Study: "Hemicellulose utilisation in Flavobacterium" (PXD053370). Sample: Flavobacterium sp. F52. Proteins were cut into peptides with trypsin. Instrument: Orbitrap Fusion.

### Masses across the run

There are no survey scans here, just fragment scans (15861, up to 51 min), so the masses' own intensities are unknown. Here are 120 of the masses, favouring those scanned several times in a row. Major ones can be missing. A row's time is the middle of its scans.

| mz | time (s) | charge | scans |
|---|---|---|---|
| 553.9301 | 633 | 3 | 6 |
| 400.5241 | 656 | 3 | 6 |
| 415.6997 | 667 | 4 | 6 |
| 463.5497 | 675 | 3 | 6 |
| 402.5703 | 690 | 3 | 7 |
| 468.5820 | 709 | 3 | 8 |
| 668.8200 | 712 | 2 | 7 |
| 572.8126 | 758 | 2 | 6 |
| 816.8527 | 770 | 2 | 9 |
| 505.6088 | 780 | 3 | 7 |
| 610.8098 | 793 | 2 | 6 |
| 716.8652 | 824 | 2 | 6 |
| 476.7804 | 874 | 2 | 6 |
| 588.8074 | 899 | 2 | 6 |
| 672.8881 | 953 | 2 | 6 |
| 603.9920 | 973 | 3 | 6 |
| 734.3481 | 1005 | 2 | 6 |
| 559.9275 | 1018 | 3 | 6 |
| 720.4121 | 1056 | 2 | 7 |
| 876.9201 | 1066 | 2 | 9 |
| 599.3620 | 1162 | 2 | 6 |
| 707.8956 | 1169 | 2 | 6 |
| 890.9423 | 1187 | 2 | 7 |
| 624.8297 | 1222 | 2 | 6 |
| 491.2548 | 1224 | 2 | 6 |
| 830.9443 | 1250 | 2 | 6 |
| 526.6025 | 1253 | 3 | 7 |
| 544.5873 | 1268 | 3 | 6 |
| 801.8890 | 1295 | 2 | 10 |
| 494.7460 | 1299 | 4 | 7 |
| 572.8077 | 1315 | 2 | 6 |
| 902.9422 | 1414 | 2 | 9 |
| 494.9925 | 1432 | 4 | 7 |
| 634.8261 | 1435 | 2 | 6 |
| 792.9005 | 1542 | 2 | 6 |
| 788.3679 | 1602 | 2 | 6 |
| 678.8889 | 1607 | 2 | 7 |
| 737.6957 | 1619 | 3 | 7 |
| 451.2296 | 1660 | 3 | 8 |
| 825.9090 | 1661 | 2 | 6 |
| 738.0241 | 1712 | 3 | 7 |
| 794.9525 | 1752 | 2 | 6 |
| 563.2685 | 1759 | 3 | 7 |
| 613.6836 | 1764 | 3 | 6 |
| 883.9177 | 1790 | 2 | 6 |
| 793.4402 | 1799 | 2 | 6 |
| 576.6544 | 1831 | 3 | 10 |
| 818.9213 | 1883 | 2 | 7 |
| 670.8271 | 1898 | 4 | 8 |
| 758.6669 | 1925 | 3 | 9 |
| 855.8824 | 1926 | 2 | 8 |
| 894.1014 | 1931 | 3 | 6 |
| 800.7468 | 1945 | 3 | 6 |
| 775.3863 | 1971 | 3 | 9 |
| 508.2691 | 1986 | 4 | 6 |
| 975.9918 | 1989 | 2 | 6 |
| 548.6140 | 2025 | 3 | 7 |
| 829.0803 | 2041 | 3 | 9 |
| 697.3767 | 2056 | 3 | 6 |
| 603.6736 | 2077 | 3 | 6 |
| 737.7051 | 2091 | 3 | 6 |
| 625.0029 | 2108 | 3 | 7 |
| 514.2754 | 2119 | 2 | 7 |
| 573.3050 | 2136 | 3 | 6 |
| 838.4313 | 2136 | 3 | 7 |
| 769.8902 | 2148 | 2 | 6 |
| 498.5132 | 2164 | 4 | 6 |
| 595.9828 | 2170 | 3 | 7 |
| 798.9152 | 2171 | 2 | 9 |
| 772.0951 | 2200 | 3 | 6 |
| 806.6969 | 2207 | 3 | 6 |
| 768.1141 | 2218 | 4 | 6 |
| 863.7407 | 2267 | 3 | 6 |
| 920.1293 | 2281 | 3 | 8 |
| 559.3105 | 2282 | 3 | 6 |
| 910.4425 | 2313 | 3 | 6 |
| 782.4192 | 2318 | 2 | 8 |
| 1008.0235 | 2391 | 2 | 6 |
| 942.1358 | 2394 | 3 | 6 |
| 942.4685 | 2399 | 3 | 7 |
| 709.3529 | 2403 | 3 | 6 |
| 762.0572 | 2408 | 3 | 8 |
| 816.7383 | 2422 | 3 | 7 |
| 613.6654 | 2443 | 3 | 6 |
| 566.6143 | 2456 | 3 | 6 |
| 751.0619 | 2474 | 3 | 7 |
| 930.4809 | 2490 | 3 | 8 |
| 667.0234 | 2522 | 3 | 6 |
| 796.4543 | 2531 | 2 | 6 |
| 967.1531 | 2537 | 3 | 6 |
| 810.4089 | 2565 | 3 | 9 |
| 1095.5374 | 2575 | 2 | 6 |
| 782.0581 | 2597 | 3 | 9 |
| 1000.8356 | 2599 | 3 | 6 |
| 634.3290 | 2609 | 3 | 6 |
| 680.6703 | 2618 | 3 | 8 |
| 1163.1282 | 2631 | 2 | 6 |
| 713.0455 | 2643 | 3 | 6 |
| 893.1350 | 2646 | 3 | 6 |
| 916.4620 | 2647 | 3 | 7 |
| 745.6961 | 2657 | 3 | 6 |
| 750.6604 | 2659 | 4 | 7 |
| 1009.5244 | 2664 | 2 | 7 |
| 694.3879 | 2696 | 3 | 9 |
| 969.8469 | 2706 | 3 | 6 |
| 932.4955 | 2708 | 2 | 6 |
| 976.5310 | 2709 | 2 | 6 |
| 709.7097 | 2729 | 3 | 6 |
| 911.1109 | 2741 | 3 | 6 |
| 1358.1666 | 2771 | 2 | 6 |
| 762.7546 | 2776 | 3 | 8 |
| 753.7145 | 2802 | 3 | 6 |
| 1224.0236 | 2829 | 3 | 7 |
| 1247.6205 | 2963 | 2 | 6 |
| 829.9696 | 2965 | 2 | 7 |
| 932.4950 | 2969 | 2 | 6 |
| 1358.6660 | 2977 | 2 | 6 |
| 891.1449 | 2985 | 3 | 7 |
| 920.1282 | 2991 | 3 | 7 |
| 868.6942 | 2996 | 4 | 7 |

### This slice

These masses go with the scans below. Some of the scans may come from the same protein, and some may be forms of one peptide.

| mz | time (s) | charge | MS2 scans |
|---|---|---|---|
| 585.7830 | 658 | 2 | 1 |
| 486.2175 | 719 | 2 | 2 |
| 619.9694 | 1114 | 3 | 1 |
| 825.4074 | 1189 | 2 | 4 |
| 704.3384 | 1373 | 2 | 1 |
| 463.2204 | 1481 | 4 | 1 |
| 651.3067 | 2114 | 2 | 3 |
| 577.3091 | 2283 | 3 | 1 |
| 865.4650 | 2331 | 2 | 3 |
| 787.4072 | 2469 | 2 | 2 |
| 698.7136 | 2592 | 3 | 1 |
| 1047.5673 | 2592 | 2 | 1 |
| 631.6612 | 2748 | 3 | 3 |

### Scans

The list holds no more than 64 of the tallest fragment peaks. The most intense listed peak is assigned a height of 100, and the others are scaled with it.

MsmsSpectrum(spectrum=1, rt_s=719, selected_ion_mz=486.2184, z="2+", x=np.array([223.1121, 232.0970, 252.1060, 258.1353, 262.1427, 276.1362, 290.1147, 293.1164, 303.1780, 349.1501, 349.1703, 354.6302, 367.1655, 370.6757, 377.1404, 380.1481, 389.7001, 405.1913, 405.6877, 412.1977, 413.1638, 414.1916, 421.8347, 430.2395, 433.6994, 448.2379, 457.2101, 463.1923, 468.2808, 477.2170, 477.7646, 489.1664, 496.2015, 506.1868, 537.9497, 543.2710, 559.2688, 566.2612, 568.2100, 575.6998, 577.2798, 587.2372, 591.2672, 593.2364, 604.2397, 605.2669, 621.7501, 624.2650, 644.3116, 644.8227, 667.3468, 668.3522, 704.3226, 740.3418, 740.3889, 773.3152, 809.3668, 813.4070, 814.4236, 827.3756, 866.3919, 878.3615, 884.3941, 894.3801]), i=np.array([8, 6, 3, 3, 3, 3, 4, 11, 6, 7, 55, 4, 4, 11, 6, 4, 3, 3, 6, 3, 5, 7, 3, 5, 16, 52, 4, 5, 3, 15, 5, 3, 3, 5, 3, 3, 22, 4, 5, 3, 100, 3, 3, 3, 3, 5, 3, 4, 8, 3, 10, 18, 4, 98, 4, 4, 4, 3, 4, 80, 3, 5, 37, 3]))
Assignments:
262.1427  y2 +DK
349.1703  y3 +S
448.2379  y4 +V
577.2798  y5 +E
740.3418  y6 +Y
370.6757  y6^2
827.3756  y7 +S
414.1916  y7^2
884.3941  y8 +G
559.2688  y5-H2O
809.3668  y7-H2O
866.3919  y8-H2O
433.6994  y8-H2O^2
377.1404  b4-H2O
506.1868  b5-H2O
477.2170  parent-H2O^2
Assignment: SGSYEVSDK [very strong]

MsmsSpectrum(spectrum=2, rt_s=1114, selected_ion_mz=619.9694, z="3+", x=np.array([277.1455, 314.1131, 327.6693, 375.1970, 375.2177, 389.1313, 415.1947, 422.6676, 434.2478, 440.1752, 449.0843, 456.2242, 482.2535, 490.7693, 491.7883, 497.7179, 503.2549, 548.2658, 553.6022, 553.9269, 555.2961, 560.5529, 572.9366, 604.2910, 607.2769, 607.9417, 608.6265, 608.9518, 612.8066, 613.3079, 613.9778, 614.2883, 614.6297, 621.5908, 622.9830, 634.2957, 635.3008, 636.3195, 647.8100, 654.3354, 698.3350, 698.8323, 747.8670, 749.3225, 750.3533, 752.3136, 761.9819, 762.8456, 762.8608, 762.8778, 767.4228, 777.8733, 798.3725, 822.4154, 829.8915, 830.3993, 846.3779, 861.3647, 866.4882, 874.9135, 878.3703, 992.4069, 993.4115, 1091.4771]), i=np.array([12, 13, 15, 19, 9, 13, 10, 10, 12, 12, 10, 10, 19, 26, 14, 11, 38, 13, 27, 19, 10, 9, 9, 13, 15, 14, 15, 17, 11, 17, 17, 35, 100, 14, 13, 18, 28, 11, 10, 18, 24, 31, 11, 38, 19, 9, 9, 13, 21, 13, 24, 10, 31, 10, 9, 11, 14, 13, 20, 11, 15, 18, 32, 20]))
Assignments:
375.1970  y3 +EAR
503.2549  y4 +Q
634.2957  y5 +M
749.3225  y6 +N[Deamidated]
878.3703  y7 +E
992.4069  y8 +N
1091.4771  y9 +V
277.1455  b5^2
654.3354  b6 +T
327.6693  b6^2
767.4228  b7 +I
866.4882  b8 +V
490.7693  b9^2 +N
555.2961  b10^2 +E
612.8066  b11^2 +N[Deamidated]
762.8608  y13-NH3^2
636.3195  b6-H2O
482.2535  b9-NH3^2
604.2910  b11-NH3^2
614.2883  parent-NH3^3
Assignment: KMGHVTIVNEN[Deamidated]MQEAR [very strong]

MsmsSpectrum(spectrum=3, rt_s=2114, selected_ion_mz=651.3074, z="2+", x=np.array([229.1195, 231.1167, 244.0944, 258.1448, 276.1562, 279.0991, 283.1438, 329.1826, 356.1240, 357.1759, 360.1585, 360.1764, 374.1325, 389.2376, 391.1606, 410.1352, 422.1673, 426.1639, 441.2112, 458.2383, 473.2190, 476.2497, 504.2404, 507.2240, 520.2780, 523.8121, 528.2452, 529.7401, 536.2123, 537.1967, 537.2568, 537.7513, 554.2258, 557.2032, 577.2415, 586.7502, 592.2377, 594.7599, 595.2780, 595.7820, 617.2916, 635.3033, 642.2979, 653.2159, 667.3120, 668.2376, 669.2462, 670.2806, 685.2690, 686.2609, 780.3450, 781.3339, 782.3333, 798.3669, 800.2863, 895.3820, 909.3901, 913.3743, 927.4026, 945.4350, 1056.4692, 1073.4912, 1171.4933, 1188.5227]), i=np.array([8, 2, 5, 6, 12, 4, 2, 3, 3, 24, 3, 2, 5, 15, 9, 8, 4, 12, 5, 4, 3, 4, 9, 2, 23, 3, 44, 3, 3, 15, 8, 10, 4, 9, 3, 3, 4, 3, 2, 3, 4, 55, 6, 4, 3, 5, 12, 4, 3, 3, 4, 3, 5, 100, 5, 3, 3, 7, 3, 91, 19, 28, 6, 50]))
Assignments:
276.1562  y2 +EK
389.2376  y3 +I
520.2780  y4 +M
635.3033  y5 +D
798.3669  y6 +Y
945.4350  y7 +F
473.2190  y7^2
1073.4912  y8 +Q
537.2568  y8^2
1188.5227  y9 +D
594.7599  y9^2
229.1195  b2 +ID
357.1759  b3 +Q
504.2404  b4 +F
667.3120  b5 +Y
782.3333  b6 +D
913.3743  b7 +M
258.1448  y2-H2O
617.2916  y5-H2O
781.3339  y6-NH3
1056.4692  y8-NH3
528.2452  y8-H2O^2
1171.4933  y9-NH3
329.1826  a3
476.2497  a4
642.2979  parent-H2O^2
279.0991  internal YD
360.1585  internal DMI
391.1606  internal DQF
410.1352  internal YDM
426.1639  internal FYD
554.2258  internal DQFY
557.2032  internal FYDM
Assignment: IDQFYDMIEK [very strong]

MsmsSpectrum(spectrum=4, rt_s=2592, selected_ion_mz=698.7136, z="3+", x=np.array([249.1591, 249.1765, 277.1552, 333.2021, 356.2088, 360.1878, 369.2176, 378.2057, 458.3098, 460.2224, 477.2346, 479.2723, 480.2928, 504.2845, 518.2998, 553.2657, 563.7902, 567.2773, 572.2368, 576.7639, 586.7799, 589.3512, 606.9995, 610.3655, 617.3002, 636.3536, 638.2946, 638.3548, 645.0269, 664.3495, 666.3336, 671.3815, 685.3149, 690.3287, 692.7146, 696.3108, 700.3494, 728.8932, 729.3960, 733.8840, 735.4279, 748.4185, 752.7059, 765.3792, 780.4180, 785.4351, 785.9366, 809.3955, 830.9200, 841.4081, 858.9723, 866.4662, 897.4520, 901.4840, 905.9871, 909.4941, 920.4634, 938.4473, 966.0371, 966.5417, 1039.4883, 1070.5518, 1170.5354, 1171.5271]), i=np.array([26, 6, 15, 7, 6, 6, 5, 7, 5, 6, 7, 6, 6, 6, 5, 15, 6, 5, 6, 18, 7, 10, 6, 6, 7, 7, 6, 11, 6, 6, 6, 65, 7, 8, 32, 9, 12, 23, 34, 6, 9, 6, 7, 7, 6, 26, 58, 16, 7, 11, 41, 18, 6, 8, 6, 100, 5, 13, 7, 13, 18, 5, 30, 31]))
Assignments:
589.3512  y5
480.2928  y8^2 +KLE
671.3815  y12^2
728.8932  y13^2 +D
785.4351  y14^2 +L
858.9723  y15^2 +F
909.4941  y16^2 +T
966.0371  y17^2 +L
277.1552  b2 +YL
378.2057  b3 +T
638.3548  b5 +FL
866.4662  b15^2
360.1878  b3-H2O
249.1591  a2
692.7146  parent-H2O^3
477.2346  internal TFLD
729.3960  y13^2 M+1
966.5417  y17^2 M+1
Assignment: YLTFLDPDGLKLELIESK [very strong]
Probable co-eluting peptide: NIMTELESEFGK (2+), giving b4 460.2224, y5 567.2773, y7 809.3955, y8 938.4473, y9 1039.4883, y10 1170.5354

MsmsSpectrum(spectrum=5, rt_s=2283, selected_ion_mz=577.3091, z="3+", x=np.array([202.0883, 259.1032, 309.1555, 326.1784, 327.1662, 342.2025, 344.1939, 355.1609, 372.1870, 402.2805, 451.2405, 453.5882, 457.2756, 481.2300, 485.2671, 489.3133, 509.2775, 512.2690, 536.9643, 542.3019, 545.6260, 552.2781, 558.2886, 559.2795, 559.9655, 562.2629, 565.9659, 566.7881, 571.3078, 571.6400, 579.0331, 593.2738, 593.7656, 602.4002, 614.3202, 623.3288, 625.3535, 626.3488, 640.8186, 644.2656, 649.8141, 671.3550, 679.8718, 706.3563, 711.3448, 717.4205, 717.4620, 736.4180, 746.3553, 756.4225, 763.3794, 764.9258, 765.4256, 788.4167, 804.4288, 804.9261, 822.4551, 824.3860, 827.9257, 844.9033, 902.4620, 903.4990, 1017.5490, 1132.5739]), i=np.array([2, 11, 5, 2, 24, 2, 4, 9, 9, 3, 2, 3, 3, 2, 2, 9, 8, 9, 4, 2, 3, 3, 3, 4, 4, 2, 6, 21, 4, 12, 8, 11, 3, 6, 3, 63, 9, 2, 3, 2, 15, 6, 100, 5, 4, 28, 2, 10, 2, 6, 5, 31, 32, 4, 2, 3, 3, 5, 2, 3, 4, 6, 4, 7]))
Assignments:
402.2805  y3 +VKR
489.3133  y4 +S
602.4002  y5 +L
717.4205  y6 +D
903.4990  y7 +W
1017.5490  y8 +N
509.2775  y8^2
1132.5739  y9 +D
566.7881  y9^2
623.3288  y10^2 +L
679.8718  y11^2 +I
736.4180  y12^2 +I
764.9258  y13^2 +G
259.1032  b3 +SNG
372.1870  b4 +I
485.2671  b5 +I
614.3202  y10-H2O^2
671.3550  y11-NH3^2
756.4225  y13-NH3^2
355.1609  b4-NH3
344.1939  a4
457.2756  a5
571.3078  parent-H2O^3
571.6400  parent-NH3^3
342.2025  internal ILD
765.4256  y13^2 M+1
Assignment: SNGIILDNWDLSVKR [very strong]

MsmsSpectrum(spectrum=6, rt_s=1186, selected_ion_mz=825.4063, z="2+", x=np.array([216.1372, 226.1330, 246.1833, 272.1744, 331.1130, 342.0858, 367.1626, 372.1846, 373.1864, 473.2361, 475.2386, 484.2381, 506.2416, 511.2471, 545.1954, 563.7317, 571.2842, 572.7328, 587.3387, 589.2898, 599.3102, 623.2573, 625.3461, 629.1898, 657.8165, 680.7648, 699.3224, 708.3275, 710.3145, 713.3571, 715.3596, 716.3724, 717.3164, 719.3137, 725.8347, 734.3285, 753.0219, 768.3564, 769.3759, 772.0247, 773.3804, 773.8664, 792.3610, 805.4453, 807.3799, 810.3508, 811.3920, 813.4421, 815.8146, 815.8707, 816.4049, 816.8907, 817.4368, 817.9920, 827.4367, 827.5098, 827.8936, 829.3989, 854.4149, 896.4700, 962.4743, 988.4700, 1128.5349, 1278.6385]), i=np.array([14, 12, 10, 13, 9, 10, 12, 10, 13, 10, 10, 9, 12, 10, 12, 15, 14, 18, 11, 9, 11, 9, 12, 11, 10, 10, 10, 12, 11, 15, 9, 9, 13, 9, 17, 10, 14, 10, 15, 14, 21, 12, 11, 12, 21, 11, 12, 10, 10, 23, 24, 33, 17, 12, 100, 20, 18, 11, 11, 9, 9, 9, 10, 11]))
Assignments:
246.1833  y2 +VK
708.3275  y6
589.2898  y10^2
1278.6385  y11 +T
372.1846  b3 +NKE
473.2361  b4 +T
829.3989  b7 +QDL
811.3920  b7-H2O
816.4049  parent-H2O^2
816.8907  parent-NH3^2
Assignment: NKETQDLLNSC[Carbamidomethyl]TVK [strong]

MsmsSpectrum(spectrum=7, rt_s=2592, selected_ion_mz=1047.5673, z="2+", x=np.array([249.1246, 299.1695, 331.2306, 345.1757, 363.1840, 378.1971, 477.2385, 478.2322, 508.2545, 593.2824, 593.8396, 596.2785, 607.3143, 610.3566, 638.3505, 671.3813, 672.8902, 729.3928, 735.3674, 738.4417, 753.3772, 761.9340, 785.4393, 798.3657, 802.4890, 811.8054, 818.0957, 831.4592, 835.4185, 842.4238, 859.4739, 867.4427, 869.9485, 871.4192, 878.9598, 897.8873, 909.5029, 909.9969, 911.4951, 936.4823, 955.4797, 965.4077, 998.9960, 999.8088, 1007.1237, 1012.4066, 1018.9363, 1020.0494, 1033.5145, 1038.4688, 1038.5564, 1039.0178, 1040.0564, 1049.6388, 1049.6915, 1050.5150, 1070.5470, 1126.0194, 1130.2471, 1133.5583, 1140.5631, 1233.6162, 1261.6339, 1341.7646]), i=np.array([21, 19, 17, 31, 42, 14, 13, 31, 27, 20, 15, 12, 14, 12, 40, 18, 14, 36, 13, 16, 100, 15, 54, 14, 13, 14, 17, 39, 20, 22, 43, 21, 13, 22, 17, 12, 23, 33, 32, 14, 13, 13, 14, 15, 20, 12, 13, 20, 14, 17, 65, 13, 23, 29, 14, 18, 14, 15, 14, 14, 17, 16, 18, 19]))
Same neutral mass as scan 4, at another charge and at about the same time. The peaks in common include scan 4's b3, b5, y12^2, y14^2 and y16^2.
Assignments:
363.1840  y3 +ESK
1341.7646  y12
671.3813  y12^2
785.4393  y14^2 +LD
909.5029  y16^2 +TF
378.1971  b3 +YLT
638.3505  b5 +FL
753.3772  b6 +D
345.1757  y3-H2O
735.3674  b6-H2O
610.3566  a5
1038.5564  parent-H2O^2
909.9969  y16^2 M+1
Assignment: YLTFLDPDGLKLELIESK [strong]

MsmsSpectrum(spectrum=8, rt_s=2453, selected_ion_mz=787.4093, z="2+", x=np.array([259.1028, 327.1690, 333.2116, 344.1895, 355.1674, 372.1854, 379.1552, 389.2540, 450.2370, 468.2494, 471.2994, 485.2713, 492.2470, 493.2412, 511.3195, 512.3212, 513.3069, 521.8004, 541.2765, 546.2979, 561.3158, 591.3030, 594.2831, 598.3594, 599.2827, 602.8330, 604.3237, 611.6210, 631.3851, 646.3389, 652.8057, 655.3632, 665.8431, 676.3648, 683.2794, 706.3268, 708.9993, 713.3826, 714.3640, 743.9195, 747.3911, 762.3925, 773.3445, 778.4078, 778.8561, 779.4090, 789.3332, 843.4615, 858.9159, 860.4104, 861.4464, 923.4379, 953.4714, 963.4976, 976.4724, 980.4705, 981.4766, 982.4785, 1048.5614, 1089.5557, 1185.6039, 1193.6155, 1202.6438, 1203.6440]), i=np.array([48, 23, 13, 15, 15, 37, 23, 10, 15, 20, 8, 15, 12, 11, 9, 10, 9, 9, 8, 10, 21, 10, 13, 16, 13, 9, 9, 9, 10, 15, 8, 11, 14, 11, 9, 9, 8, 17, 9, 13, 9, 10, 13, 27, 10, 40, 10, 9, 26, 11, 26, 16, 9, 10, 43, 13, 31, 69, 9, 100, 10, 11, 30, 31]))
Against scan 5, the neutral mass is about 156.10 Da lighter. Shared peaks include scan 5's b3, b4 and b5. Shifted by that mass: that scan's y4 to 333.2116 (y3 here), y6 to 561.3158 (y5 here), y7 to 747.3911 (y6 here), y8 to 861.4464 (y7 here), y9 to 976.4724 (y8 here).
Assignments:
333.2116  y3 +SVK
561.3158  y5 +DL
747.3911  y6 +W
861.4464  y7 +N
976.4724  y8 +D
1089.5557  y9 +L
1202.6438  y10 +I
259.1028  b3 +SNG
372.1854  b4 +I
485.2713  b5 +I
598.3594  b6 +L
713.3826  b7 +D
1185.6039  y10-NH3
355.1674  b4-NH3
468.2494  b5-NH3
344.1895  a4
778.4078  parent-H2O^2
1203.6440  y10 M+1
Assignment: SNGIILDNWDLSVK [very strong]

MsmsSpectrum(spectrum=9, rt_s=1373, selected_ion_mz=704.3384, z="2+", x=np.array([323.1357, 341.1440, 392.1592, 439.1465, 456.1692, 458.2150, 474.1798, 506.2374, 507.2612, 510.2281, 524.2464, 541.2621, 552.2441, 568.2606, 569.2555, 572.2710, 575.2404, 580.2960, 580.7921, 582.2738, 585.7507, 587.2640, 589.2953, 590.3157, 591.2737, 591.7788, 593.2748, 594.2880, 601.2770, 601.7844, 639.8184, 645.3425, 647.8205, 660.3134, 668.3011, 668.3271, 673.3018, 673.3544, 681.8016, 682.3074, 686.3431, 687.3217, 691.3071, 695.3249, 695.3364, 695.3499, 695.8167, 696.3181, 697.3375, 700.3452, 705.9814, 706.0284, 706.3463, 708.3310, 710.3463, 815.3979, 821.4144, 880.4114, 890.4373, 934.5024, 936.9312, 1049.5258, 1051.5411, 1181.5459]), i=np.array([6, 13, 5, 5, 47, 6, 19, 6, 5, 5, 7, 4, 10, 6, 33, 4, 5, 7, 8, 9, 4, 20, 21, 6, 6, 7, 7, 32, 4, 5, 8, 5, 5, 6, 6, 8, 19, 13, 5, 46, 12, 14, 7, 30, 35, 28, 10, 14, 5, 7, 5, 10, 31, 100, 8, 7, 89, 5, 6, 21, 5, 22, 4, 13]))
Relative to scan 6, this peptide measures about 242.14 Da lighter. The peaks in common include scan 6's y6 and y10^2. Shifted by that mass: scan 6's b7 to 587.2640 (b5 here).
Assignments:
507.2612  y4
594.2880  y5 +S
708.3310  y6 +N
821.4144  y7 +L
934.5024  y8 +L
1049.5258  y9 +D
589.2953  y10^2 +Q
639.8184  y11^2 +T
474.1798  b4
587.2640  b5 +L
700.3452  b6 +L
691.3071  y6-NH3
341.1440  b3-H2O
456.1692  b4-H2O
569.2555  b5-H2O
695.3364  parent-H2O^2
Assignment: ETQDLLNSC[Carbamidomethyl]TVK [very strong]

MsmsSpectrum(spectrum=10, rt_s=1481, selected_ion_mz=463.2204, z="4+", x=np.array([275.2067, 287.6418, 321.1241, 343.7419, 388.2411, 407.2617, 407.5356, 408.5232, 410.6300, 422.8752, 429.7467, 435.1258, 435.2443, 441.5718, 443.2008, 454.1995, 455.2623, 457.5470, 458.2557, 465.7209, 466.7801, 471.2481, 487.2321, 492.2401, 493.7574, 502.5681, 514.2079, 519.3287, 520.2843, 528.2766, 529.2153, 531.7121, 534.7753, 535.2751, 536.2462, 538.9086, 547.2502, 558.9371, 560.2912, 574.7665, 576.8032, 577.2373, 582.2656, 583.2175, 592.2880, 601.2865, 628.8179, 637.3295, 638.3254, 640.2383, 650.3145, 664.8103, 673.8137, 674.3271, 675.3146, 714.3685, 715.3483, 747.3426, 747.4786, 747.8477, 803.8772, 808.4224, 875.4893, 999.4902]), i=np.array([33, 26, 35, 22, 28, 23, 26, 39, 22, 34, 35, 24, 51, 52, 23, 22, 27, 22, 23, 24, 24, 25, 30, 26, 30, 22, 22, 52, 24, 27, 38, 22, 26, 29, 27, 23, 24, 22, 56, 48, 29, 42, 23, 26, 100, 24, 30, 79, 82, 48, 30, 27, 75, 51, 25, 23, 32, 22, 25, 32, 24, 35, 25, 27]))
Assignments:
275.2067  y2 +KK
808.4224  y6
534.7753  y8^2 +M[Oxidation]I
592.2880  y9^2 +D
673.8137  y10^2 +Y
747.3426  y11^2 +F
560.2912  y9-CH4SO^2
664.8103  y10-H2O^2
715.3483  y11-CH4SO^2
535.2751  y8^2 M+1
747.8477  y11^2 M+1
Assignment: IDQFYDM[Oxidation]IEKEM[Oxidation]KK [strong]

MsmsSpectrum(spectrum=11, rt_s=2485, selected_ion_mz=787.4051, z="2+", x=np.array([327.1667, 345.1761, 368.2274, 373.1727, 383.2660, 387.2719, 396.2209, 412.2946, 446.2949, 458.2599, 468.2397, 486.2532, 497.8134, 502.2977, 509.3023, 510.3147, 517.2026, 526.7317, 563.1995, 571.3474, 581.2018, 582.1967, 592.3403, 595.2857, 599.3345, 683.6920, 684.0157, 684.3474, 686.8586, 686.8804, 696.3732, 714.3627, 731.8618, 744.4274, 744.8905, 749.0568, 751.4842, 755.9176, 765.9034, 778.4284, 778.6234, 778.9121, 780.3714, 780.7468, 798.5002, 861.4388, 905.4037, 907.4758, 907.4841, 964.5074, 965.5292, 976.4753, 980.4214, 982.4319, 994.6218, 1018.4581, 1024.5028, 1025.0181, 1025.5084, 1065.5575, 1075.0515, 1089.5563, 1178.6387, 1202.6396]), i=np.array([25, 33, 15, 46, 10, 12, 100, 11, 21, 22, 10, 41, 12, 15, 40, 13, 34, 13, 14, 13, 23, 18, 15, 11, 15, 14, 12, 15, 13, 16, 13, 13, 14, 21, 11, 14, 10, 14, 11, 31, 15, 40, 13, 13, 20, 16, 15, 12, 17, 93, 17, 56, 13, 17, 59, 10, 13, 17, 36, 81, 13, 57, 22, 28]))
The same precursor as scan 8. Recurring here: scan 8's y7, y8, y9 and y10.
Assignments:
446.2949  y4
861.4388  y7 +NWD
976.4753  y8 +D
1089.5563  y9 +L
1202.6396  y10 +I
686.8804  y12^2 +GI
468.2397  b5-NH3
778.9121  parent-NH3^2
Assignment: SNGIILDNWDLSVK [strong]

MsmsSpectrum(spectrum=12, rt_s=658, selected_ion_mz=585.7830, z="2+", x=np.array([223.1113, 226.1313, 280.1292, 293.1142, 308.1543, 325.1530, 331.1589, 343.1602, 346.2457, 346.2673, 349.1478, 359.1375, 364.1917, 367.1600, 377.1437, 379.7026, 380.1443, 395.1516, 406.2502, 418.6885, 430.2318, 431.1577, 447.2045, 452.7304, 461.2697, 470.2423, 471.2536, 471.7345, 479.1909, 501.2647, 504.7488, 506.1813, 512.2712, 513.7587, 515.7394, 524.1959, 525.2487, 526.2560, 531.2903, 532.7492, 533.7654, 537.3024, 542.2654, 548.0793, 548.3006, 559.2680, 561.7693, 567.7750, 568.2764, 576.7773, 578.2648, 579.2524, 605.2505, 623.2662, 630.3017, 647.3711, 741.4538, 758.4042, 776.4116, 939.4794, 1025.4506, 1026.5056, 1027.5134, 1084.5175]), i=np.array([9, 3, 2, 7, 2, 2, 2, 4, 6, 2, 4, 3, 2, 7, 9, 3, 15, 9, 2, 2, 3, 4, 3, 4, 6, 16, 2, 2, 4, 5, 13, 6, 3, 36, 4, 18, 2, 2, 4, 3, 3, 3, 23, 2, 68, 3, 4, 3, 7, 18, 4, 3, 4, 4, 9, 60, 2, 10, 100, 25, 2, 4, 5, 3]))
Relative to scan 1, the neutral mass is about 199.13 Da heavier. Shifted by that mass: scan 1's y2 to 461.2697 (y4 here), y3 to 548.3006 (y5 here), y4 to 647.3711 (y6 here), y5 to 776.4116 (y7 here), y6 to 939.4794 (y8 here).
Assignments:
346.2457  y3 +KAK
461.2697  y4 +D
548.3006  y5 +S
647.3711  y6 +V
776.4116  y7 +E
939.4794  y8 +Y
470.2423  y8^2
1026.5056  y9 +S
513.7587  y9^2
542.2654  y10^2 +G
395.1516  b4
524.1959  b5 +E
623.2662  b6 +V
758.4042  y7-H2O
379.7026  y7-H2O^2
504.7488  y9-H2O^2
377.1437  b4-H2O
506.1813  b5-H2O
605.2505  b6-H2O
367.1600  a4
576.7773  parent-H2O^2
293.1142  internal YE
331.1589  internal SDK
380.1443  internal SYE
1027.5134  y9 M+1
Assignment: SGSYEVSDKAK [very strong]

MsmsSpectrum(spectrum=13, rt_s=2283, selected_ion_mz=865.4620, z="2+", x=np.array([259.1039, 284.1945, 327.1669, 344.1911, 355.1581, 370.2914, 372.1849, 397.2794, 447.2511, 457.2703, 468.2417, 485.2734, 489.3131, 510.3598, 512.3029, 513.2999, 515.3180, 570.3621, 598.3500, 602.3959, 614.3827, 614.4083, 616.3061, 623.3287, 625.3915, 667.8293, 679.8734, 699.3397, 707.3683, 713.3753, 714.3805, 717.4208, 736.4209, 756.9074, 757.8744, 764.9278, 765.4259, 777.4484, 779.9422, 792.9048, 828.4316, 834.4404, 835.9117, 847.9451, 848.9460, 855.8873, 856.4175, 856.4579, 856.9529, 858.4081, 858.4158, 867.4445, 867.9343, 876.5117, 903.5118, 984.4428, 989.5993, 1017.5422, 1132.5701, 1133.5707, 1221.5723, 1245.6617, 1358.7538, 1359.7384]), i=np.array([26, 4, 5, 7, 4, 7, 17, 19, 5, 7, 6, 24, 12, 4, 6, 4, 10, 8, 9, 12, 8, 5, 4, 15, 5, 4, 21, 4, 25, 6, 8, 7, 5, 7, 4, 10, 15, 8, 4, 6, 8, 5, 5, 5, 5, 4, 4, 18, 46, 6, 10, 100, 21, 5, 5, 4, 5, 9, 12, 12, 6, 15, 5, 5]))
The same neutral mass as scan 5, in a different charge state and at about the same time. Shared peaks include that scan's y6, y7, y8, y9, y10^2, y11^2, y12^2 and y13^2.
Assignments:
489.3131  y4
602.3959  y5 +L
717.4208  y6 +D
903.5118  y7 +W
1017.5422  y8 +N
1132.5701  y9 +D
1245.6617  y10 +L
623.3287  y10^2
1358.7538  y11 +I
679.8734  y11^2
736.4209  y12^2 +I
764.9278  y13^2 +G
259.1039  b3 +SNG
372.1849  b4 +I
485.2734  b5 +I
598.3500  b6 +L
713.3753  b7 +D
355.1581  b4-NH3
468.2417  b5-NH3
344.1911  a4
570.3621  a6
856.4579  parent-H2O^2
856.9529  parent-NH3^2
284.1945  internal GII
397.2794  internal GIIL
765.4259  y13^2 M+1
1133.5707  y9 M+1
Assignment: SNGIILDNWDLSVKR [very strong]

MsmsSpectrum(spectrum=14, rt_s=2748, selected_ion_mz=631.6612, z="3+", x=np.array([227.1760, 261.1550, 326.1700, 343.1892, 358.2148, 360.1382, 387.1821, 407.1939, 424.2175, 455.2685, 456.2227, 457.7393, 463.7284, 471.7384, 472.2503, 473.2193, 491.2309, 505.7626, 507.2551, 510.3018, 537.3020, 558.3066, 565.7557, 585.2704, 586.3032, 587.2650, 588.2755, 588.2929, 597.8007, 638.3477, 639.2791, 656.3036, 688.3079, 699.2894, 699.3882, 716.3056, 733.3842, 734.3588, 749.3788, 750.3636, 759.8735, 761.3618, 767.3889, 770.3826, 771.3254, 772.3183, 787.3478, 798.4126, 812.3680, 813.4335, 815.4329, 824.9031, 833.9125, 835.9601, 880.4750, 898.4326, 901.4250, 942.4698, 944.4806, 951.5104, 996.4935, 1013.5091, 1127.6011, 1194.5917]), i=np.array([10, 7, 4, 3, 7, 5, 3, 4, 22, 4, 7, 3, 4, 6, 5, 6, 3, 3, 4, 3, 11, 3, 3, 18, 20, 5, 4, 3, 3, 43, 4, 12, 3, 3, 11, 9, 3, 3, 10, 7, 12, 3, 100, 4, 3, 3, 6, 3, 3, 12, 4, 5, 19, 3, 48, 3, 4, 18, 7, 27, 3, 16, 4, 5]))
Assignments:
261.1550  y2 +NK
424.2175  y3 +Y
537.3020  y4 +L
638.3477  y5 +T
767.3889  y6 +E
880.4750  y7 +I
951.5104  y8 +A
1194.5917  y10 +NE
597.8007  y10^2
833.9125  y14^2
227.1760  b2 +IL
358.2148  b3 +M
455.2685  b4 +P
586.3032  b5 +M
699.3882  b6 +L
813.4335  b7 +N
942.4698  b8 +E
1013.5091  b9 +A
407.1939  y3-NH3
749.3788  y6-H2O
750.3636  y6-NH3
759.8735  y13-NH3^2
824.9031  y14-H2O^2
996.4935  b9-NH3
360.1382  internal MPM
456.2227  internal PMLN
473.2193  internal LMPM
585.2704  internal PMLNE
656.3036  internal PMLNEA
Assignment: ILMPMLNEAIETLYNK [very strong]

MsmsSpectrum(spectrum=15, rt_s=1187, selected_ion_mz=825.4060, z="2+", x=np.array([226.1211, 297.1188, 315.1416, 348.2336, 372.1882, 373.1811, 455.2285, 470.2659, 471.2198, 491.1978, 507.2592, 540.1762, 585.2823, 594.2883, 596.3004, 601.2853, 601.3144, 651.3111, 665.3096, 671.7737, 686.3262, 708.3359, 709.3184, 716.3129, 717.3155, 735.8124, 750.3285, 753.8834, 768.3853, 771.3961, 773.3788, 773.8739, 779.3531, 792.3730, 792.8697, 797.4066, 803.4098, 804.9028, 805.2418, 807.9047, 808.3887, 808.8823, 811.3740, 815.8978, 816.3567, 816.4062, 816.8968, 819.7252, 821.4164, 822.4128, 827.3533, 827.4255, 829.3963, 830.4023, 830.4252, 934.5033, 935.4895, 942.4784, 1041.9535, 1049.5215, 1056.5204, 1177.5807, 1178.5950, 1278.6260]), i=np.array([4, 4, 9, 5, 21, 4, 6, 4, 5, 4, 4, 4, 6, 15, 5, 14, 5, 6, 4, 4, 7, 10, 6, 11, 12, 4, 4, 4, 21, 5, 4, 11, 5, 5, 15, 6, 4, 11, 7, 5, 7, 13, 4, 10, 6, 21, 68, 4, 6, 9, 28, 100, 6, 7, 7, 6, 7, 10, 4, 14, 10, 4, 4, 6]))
Same precursor as scan 6 and at about the same time. Shared peaks include scan 6's b3, b7, y6 and y11.
Assignments:
507.2592  y4
594.2883  y5 +S
708.3359  y6 +N
821.4164  y7 +L
934.5033  y8 +L
1049.5215  y9 +D
1177.5807  y10 +Q
1278.6260  y11 +T
768.3853  y13^2 +KE
372.1882  b3 +NKE
601.2853  b5 +TQ
716.3129  b6 +D
829.3963  b7 +L
942.4784  b8 +L
1056.5204  b9 +N
803.4098  y7-H2O
226.1211  b2-NH3
455.2285  b4-H2O
811.3740  b7-H2O
816.4062  parent-H2O^2
816.8968  parent-NH3^2
Assignment: NKETQDLLNSC[Carbamidomethyl]TVK [very strong]

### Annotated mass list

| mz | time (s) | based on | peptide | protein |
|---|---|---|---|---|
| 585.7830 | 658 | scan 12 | SGSYEVSDKAK | motB |
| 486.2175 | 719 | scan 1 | SGSYEVSDK | motB |
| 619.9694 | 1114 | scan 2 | KMGHVTIVNEN[Deamidated]MQEAR | - |
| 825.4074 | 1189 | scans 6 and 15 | NKETQDLLNSC[Carbamidomethyl]TVK | motB |
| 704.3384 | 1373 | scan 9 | ETQDLLNSC[Carbamidomethyl]TVK | motB |
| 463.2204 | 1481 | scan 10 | IDQFYDM[Oxidation]IEKEM[Oxidation]KK | motB |
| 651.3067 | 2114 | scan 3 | IDQFYDMIEK | motB |
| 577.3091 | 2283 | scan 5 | SNGIILDNWDLSVKR | motB |
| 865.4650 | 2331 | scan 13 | SNGIILDNWDLSVKR | motB |
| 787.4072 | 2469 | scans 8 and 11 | SNGIILDNWDLSVK | motB |
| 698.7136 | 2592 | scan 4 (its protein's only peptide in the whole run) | YLTFLDPDGLKLELIESK | mhqO (rests on one peptide) |
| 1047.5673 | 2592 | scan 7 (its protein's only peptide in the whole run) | YLTFLDPDGLKLELIESK | mhqO (rests on one peptide) |
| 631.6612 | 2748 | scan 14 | ILMPMLNEAIETLYNK | - |

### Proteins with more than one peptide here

- Scans 1, 3, 5, 6, 8, 9, 10, 11, 12, 13 and 15: 8 peptides of Chemotaxis protein MotB (motB, A0A1G5FXW6, Flavobacterium anhuiense). These scans cover residues 30-43, 153-163, 194-208 and 261-274 of its 277 residues.